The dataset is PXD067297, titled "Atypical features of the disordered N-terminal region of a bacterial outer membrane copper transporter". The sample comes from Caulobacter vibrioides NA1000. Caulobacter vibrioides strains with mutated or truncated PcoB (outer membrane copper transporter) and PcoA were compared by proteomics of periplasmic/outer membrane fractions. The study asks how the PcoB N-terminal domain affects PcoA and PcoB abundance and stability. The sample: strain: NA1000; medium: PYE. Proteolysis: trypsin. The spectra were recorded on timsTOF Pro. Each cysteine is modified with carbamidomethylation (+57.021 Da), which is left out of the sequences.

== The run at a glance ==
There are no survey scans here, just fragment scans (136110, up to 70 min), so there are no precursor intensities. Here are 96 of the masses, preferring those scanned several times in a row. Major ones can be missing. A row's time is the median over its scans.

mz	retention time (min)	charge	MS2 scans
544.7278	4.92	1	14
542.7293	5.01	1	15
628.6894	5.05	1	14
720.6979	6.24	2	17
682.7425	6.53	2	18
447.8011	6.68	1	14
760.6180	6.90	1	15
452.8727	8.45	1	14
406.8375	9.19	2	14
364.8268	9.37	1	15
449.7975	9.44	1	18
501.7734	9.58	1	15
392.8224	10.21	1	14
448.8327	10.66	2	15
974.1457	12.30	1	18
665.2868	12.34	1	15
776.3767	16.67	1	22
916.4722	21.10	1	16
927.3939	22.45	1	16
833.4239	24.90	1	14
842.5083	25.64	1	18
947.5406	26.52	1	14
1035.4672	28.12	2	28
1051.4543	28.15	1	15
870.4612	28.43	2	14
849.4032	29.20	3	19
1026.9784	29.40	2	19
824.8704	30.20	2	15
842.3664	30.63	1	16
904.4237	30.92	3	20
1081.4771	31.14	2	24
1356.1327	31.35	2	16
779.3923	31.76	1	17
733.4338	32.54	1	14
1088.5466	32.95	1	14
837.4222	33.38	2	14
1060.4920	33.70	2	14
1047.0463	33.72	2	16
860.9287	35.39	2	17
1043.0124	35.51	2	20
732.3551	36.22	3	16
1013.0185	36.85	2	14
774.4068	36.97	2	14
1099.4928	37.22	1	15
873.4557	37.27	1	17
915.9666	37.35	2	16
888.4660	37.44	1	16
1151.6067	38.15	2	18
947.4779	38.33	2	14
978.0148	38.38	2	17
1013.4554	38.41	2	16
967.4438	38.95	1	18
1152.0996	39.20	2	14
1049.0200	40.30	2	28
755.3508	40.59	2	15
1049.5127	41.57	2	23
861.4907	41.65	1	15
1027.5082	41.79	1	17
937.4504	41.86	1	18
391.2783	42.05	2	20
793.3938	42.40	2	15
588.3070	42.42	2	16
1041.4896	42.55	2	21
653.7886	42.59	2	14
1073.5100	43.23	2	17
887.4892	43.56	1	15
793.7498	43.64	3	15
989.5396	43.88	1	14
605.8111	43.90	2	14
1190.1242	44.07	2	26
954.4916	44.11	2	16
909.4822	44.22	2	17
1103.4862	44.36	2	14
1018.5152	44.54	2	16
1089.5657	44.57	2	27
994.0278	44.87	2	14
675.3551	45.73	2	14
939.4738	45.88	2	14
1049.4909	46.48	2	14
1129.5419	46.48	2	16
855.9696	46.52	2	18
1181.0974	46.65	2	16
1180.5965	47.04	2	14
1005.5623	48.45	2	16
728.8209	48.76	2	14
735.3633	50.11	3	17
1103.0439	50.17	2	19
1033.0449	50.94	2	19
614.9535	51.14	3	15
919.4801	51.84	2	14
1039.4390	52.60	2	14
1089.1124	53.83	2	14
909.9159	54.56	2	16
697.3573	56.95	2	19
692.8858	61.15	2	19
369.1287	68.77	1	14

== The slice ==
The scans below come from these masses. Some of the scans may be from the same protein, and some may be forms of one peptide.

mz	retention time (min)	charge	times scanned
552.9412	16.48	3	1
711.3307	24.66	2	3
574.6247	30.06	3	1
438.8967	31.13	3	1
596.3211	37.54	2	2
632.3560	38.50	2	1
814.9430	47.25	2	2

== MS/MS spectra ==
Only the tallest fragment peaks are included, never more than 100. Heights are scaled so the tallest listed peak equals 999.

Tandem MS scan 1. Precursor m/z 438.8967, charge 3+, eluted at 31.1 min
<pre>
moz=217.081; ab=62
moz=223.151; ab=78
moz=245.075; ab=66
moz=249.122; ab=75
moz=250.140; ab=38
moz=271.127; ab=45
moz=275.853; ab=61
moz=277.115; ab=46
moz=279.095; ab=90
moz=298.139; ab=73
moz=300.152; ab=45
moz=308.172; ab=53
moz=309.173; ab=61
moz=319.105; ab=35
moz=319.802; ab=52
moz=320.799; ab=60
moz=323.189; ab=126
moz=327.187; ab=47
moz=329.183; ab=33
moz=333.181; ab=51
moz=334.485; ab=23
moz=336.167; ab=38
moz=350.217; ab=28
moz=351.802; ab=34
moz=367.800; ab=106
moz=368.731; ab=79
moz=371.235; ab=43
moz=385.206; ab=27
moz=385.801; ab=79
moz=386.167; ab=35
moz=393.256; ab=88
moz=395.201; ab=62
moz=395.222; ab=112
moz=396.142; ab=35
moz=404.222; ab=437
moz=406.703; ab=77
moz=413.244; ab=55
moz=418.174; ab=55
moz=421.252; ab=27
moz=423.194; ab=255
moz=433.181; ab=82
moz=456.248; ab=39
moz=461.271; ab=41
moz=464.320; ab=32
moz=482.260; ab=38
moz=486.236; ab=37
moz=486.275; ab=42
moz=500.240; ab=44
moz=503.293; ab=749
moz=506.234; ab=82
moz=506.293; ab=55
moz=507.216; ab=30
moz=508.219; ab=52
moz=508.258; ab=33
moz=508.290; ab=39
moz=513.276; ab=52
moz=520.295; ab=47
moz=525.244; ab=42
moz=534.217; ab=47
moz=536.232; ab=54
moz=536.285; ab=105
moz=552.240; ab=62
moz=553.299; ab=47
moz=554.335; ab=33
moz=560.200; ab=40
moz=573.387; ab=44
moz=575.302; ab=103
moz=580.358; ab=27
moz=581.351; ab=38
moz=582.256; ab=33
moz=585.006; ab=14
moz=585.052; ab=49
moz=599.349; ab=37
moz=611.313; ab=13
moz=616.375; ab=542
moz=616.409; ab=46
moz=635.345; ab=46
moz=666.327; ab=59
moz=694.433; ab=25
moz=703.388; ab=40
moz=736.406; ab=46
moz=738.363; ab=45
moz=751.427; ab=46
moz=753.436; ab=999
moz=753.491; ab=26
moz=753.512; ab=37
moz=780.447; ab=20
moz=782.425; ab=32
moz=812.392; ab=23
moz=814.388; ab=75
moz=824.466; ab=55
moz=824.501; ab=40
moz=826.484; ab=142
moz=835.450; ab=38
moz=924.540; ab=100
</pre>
Leading candidate: FEDVAHLVAGTR
How sure: confident
Other contenders: -
Source protein: Nitropropane dioxygenase/trans-enoyl-CoA reductase family (CCNA_03085, A0A0H3CC85)
Peaks accounted for:
217.081	int ED-CO
245.075	int ED
249.122	a2
277.115	b2
308.172	int VAH
329.183	int VAGT
350.217	int HLV
404.222	y4
406.703	b7(2+)
421.252	int VAHL
423.194	int DVAH
486.275	y5-NH3
503.293	y5
575.302	y11-H2O(2+)
599.349	y6-NH3
616.375	y6
736.406	y7-NH3
753.436	y7
812.392	b7
824.466	y8

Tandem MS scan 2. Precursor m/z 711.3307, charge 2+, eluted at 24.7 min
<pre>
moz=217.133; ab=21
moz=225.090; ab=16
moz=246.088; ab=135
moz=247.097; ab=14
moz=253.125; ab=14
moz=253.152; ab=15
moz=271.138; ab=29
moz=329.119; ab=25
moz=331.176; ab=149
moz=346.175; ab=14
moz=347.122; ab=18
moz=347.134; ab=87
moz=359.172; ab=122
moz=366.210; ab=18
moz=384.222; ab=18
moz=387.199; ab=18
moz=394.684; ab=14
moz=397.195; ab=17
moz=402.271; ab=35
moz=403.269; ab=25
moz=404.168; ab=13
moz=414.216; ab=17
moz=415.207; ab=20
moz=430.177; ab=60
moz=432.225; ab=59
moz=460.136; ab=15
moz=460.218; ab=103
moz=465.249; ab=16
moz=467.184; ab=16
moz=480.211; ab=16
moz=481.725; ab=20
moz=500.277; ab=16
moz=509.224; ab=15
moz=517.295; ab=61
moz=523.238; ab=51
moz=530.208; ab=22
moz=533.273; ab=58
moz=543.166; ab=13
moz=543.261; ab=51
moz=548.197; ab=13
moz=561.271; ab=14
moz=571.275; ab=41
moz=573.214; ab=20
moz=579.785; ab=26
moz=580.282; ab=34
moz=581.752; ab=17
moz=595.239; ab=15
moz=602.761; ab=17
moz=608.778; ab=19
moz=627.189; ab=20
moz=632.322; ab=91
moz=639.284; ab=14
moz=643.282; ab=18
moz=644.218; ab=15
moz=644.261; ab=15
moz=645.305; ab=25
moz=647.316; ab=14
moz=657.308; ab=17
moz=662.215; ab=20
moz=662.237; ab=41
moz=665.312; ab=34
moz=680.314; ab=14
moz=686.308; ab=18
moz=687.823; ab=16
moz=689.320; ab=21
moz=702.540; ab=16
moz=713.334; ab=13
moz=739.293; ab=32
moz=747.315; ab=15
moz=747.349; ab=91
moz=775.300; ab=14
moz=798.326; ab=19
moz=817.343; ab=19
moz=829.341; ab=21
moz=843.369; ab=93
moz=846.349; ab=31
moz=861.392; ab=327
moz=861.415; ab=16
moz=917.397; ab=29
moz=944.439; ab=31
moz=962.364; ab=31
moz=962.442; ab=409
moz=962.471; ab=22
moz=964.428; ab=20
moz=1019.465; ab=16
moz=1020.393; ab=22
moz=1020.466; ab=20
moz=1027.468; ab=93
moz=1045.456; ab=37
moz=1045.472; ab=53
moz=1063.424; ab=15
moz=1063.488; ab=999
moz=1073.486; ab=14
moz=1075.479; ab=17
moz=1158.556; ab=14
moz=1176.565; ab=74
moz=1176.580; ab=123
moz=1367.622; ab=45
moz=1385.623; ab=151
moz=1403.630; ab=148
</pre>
Leading candidate: GGMITTNDDDLAAK
How sure: confident
Other contenders: -
Source protein: GDP-perosamine synthase (per, Q9A9H3)
Peaks accounted for:
246.088	b3
331.176	a4
359.172	b4
402.271	y4
432.225	a5
460.218	b5
481.725	y9(2+)
500.277	y5-NH3
517.295	y5
523.238	y10-H2O(2+)
533.273	a6
543.261	b6-H2O
561.271	b6
579.785	y11-H2O(2+)
580.282	y11-NH3(2+)
632.322	y6
645.305	y12-H2O(2+)
657.308	b7-H2O
747.349	y7
843.369	y8-H2O
861.392	y8
944.439	y9-H2O
962.442	y9
1020.393	b10
1045.472	y10-H2O
1063.488	y10
1158.556	y11-H2O
1176.580	y11

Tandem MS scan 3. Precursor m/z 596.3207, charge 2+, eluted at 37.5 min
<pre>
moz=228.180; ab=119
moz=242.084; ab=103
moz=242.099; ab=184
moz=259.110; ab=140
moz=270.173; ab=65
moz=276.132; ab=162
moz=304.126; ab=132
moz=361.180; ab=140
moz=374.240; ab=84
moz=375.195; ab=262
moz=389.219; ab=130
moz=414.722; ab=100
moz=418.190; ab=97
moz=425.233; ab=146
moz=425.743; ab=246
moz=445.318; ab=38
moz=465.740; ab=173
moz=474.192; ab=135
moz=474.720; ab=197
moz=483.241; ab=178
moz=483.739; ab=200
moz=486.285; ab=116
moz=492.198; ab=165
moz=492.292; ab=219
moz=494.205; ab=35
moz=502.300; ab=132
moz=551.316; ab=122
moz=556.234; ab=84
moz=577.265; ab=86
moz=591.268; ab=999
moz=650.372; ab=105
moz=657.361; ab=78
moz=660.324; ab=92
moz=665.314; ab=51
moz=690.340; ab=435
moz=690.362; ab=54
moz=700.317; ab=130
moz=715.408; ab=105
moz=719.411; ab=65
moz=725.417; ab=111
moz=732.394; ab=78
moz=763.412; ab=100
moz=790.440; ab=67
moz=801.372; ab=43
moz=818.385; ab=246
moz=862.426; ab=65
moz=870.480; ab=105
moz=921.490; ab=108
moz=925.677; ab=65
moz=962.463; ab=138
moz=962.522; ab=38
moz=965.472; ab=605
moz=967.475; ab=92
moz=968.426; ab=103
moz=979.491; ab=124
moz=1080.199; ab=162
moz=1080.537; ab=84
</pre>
Leading candidate: ILFQVVSDDR
How sure: confident
Other contenders: -
Source protein: DUF2491 domain-containing protein (CCNA_02449, A0A0H3C9T3)
Peaks accounted for:
374.240	b3
474.192	y4-H2O
474.720	y8-NH3(2+)
483.241	y8(2+)
483.739	y8(2+) isotope
492.198	y4
502.300	b4
591.268	y5
690.340	y6
801.372	y7-NH3
818.385	y7
965.472	y8

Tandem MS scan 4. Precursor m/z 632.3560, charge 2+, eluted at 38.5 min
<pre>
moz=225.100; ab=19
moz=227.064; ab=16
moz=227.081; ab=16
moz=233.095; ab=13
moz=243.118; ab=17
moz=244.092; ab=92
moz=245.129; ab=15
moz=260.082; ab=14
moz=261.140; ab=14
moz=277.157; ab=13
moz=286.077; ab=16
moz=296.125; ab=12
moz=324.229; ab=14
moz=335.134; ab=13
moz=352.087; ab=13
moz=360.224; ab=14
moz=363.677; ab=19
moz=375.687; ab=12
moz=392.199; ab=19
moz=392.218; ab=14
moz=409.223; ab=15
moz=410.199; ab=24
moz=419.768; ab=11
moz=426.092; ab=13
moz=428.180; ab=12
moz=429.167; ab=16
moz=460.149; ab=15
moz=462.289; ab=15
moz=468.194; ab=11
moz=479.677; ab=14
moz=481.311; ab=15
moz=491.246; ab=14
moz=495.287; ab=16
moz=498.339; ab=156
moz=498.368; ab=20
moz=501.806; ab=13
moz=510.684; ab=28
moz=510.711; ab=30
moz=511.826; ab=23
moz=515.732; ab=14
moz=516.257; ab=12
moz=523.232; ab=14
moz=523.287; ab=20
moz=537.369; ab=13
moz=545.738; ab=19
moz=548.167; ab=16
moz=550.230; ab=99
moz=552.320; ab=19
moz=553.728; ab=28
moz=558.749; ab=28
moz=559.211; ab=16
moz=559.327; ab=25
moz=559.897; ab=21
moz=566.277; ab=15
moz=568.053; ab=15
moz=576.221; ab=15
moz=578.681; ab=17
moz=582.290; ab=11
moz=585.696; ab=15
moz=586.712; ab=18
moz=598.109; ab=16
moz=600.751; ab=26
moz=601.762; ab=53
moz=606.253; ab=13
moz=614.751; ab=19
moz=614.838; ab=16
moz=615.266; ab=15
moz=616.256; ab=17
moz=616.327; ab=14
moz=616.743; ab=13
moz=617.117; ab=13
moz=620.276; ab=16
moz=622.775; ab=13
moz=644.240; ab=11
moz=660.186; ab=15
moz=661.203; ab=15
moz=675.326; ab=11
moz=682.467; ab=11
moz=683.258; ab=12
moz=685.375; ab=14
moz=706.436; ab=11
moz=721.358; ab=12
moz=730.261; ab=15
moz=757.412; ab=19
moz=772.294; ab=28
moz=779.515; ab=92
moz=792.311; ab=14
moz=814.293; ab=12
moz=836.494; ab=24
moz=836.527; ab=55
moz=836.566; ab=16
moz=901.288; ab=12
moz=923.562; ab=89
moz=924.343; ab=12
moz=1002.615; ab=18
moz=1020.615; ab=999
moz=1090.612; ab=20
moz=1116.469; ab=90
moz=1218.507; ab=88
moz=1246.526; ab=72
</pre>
Leading candidate: DQPSGPALPIIR
How sure: confident
Other contenders: -
Source protein: DUF2491 domain-containing protein (CCNA_02449, A0A0H3C9T3)
Peaks accounted for:
227.064	b2-NH3
244.092	b2
324.229	int LPI
410.199	int PSGPA
428.180	b4
462.289	y9(2+)
481.311	y4-NH3
498.339	y4
501.806	y10-H2O(2+)
523.287	int PSGPAL
682.467	y6
779.515	y7
836.527	y8
923.562	y9
1002.615	y10-H2O
1020.615	y10

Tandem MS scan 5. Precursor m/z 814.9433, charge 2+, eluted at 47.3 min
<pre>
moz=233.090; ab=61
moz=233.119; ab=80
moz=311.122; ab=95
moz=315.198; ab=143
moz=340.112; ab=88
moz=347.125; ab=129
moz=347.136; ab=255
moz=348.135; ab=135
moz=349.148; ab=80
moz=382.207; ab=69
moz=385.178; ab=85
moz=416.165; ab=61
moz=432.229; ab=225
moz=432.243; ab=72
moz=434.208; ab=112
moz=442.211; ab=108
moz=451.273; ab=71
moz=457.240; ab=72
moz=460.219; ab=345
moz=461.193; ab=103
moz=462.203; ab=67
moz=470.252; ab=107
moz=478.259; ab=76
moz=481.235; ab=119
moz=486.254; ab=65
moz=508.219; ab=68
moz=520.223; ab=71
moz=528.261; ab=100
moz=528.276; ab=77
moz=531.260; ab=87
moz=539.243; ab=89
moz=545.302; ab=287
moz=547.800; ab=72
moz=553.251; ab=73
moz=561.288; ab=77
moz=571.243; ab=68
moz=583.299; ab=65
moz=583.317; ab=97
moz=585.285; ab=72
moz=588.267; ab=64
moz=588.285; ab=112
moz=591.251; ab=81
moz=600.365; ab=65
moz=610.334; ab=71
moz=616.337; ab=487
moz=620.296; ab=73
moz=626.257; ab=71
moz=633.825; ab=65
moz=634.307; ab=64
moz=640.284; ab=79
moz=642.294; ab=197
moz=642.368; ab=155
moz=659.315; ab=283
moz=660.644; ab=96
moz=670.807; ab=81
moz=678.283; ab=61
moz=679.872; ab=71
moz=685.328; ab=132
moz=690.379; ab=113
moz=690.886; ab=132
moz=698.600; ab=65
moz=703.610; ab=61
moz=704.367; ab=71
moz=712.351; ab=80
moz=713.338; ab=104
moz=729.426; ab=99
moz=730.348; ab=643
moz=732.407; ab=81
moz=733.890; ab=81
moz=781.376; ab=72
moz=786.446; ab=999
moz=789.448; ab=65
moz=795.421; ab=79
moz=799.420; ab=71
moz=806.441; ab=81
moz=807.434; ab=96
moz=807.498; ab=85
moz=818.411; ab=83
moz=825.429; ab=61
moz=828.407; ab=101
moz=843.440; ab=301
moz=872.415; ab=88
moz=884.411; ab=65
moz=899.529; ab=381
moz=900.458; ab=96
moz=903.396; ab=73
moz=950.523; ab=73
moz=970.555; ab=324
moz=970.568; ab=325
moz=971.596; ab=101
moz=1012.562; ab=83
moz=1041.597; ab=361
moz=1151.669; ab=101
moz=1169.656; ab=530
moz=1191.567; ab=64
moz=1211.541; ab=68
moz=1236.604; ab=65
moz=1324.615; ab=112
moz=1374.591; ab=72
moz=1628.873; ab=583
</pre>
Leading candidate: MTNIQAAIGLAQLER
How sure: confident
Other contenders: -
Source protein: GDP-perosamine synthase (per, Q9A9H3)
Peaks accounted for:
347.136	b3
432.229	a4
442.211	b4-H2O
457.240	int TNIQ
460.219	b4
528.276	y4-NH3
545.302	y4
588.285	b5
616.337	y5
642.294	b6-NH3
659.315	b6
690.379	y13-NH3(2+)
690.886	y13-NH3(2+) isotope
712.351	b7-H2O
713.338	b7-NH3
729.426	y6
730.348	b7
786.446	y7
806.441	parent-NH3(2+)
825.429	b8-H2O
843.440	b8
899.529	y8
900.458	b9
970.568	y9
1041.597	y10
1151.669	y11-H2O
1169.656	y11
1628.873	parent

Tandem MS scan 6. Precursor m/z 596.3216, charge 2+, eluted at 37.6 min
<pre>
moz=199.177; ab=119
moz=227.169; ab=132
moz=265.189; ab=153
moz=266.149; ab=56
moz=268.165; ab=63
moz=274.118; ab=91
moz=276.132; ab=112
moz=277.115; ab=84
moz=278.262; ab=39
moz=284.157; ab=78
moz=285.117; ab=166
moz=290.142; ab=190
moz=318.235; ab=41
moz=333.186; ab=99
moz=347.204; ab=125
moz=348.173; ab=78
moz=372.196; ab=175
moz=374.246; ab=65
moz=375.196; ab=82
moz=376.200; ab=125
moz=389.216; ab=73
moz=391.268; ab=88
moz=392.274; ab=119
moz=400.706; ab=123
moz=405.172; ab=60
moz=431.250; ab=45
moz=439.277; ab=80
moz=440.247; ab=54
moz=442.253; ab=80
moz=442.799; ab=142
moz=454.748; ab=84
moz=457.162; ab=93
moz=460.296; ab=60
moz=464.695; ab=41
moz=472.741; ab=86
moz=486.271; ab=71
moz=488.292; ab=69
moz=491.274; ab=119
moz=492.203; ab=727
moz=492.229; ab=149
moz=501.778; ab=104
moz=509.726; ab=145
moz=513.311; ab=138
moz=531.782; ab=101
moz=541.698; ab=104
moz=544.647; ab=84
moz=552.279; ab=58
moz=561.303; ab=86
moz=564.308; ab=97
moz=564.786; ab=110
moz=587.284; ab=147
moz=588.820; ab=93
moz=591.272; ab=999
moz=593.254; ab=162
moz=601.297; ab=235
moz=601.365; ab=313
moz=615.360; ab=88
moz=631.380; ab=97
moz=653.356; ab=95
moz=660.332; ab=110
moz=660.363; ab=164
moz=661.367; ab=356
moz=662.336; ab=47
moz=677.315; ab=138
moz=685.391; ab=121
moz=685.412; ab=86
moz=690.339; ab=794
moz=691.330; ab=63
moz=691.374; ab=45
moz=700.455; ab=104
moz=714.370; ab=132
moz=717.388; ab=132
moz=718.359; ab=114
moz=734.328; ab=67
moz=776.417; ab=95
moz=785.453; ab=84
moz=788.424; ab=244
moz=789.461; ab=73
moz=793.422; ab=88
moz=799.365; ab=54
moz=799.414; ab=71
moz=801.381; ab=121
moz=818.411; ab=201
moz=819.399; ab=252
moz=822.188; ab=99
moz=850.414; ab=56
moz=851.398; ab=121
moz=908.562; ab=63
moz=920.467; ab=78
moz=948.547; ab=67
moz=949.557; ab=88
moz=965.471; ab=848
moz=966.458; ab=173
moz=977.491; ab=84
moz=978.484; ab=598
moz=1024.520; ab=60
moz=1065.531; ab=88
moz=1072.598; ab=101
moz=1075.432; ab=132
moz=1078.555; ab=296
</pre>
Same precursor as scan 3 and at about the same time. Recurring here: scan 3's b3, y4, y5, y6 and y8.
Leading candidate: ILFQVVSDDR
How sure: confident
Other contenders: -
Source protein: DUF2491 domain-containing protein (CCNA_02449, A0A0H3C9T3)
Peaks accounted for:
199.177	a2
290.142	y2
374.246	b3
389.216	int LFQ
400.706	y7-H2O(2+)
405.172	y3
492.203	y4
591.272	y5
601.365	b5
690.339	y6
801.381	y7-NH3
818.411	y7
965.471	y8
1078.555	y9

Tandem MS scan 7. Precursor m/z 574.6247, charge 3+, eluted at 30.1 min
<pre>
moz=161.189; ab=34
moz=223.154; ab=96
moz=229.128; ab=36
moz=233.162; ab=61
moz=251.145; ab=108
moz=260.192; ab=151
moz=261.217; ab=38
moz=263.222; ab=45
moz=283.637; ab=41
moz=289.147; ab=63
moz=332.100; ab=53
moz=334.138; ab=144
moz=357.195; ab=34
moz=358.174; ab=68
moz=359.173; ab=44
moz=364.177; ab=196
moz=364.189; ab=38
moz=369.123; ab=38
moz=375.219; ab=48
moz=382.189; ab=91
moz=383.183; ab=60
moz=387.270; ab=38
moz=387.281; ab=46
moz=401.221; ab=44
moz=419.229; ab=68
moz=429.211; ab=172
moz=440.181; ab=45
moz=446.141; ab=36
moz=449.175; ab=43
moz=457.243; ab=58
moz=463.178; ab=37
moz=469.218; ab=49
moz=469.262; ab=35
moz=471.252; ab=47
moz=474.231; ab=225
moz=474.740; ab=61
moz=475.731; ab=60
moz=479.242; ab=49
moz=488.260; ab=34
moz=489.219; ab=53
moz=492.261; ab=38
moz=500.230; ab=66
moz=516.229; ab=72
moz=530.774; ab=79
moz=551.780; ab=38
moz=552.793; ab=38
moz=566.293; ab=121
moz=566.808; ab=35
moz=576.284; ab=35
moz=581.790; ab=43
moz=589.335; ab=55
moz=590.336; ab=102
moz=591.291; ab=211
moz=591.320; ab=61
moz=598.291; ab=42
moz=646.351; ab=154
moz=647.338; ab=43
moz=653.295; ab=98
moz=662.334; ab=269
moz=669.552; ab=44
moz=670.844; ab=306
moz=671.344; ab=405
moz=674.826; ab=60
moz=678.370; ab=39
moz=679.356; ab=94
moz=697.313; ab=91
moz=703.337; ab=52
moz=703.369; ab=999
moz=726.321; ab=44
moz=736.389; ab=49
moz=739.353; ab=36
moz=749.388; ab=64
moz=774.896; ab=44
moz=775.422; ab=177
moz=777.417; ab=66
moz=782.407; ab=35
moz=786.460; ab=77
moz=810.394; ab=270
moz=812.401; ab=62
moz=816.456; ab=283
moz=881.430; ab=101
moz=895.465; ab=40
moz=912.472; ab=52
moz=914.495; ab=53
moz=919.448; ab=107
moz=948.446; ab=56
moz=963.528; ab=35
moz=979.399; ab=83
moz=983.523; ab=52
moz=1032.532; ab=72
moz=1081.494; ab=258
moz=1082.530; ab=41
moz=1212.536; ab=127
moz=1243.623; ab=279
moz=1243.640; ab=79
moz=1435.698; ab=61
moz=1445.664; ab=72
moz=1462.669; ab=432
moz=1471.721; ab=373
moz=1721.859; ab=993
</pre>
Leading candidate: HIMPPYAHLATDDLK
How sure: confident
Other contenders: -
Source protein: GDP-perosamine synthase (per, Q9A9H3)
Peaks accounted for:
223.154	a2
251.145	b2
260.192	y2
358.174	int PPY
364.177	b3-H2O
375.219	y3
382.189	b3
429.211	int PPYA
469.218	int PYAH
474.231	b8(2+)
479.242	b4
492.261	y9(2+)
530.774	b9(2+)
566.293	b10(2+)
591.291	y5
662.334	y6
670.844	y12(2+)
671.344	y12(2+) isotope
679.356	int PPYAHL
739.353	b6
775.422	y7
810.394	b7
895.465	y8-NH3
912.472	y8
983.523	y9
1243.623	y11
1462.669	b13
1471.721	y13
1721.859	parent

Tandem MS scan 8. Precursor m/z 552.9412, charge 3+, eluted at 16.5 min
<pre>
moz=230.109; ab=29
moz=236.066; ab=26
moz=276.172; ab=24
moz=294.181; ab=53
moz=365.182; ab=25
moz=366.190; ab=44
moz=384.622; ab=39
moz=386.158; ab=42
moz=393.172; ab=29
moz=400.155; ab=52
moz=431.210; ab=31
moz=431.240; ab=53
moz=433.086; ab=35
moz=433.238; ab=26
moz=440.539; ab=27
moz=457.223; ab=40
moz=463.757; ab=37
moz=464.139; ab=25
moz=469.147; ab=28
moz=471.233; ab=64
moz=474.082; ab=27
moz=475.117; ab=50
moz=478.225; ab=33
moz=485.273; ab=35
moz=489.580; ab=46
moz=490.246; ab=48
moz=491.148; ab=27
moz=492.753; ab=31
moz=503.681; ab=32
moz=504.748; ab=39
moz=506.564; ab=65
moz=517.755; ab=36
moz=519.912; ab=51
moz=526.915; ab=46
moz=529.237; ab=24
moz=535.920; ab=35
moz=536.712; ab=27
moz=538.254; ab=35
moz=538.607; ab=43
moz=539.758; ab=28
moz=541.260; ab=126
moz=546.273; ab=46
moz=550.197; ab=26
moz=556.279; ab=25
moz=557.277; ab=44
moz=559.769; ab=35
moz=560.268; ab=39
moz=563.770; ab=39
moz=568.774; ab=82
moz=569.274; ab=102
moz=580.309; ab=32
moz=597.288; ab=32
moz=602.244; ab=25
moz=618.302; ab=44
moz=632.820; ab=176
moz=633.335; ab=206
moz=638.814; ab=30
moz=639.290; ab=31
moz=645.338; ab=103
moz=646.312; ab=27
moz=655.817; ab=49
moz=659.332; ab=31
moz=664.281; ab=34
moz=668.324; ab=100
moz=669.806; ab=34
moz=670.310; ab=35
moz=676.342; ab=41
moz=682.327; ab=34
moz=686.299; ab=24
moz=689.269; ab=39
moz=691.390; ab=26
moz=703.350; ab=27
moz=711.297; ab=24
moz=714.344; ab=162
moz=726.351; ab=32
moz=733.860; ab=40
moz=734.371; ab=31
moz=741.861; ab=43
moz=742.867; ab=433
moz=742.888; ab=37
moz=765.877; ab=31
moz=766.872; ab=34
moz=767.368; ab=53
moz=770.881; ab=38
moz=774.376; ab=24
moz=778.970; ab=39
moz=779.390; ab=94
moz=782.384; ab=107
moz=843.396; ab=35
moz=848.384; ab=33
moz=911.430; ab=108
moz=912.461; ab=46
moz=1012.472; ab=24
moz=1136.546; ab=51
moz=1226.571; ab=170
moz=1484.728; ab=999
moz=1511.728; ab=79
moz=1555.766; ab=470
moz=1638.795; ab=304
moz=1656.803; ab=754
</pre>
Leading candidate: TAGYKPQEHVDHFK
How sure: confident
Other contenders: -
Source protein: Nitropropane dioxygenase/trans-enoyl-CoA reductase family (CCNA_03085, A0A0H3CC85)
Peaks accounted for:
230.109	b3
276.172	y2-H2O
294.181	y2
365.182	b7-NH3(2+)
393.172	b4
431.240	y3
529.237	y4-NH3
546.273	y4
556.279	b10(2+)
559.769	y9-H2O(2+)
560.268	y9-NH3(2+)
568.774	y9(2+)
569.274	y9(2+) isotope
632.820	y10(2+)
645.338	y5
682.327	b12(2+)
714.344	y11(2+)
733.860	y12-H2O(2+)
742.867	y12(2+)
782.384	y6
911.430	y7
1012.472	b9
1136.546	y9
1226.571	b11
1484.728	y12
1555.766	y13
1656.803	parent

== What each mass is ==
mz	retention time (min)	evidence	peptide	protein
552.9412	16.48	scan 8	TAGYKPQEHVDHFK	Nitropropane dioxygenase/trans-enoyl-CoA reductase family (A0A0H3CC85)
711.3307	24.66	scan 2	GGMITTNDDDLAAK	per
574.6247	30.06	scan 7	HIMPPYAHLATDDLK	per
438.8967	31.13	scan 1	FEDVAHLVAGTR	Nitropropane dioxygenase/trans-enoyl-CoA reductase family (A0A0H3CC85)
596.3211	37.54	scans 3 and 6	ILFQVVSDDR	DUF2491 domain-containing protein (A0A0H3C9T3)
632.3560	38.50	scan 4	DQPSGPALPIIR	DUF2491 domain-containing protein (A0A0H3C9T3)
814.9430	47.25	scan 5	MTNIQAAIGLAQLER	per

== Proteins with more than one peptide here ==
- Scans 1 and 8: 2 peptides of Nitropropane dioxygenase/trans-enoyl-CoA reductase family (CCNA_03085, A0A0H3CC85). These scans cover residues 101-114 and 260-271 of its 325 residues.
- Scans 2, 5 and 7: 3 peptides of GDP-perosamine synthase (per, Q9A9H3). These scans cover residues 193-206, 232-246 and 322-336 of its 371 residues.
- Scans 3, 4 and 6: 2 peptides of DUF2491 domain-containing protein (CCNA_02449, A0A0H3C9T3). These scans cover residues 12-23 and 79-88 of its 217 residues.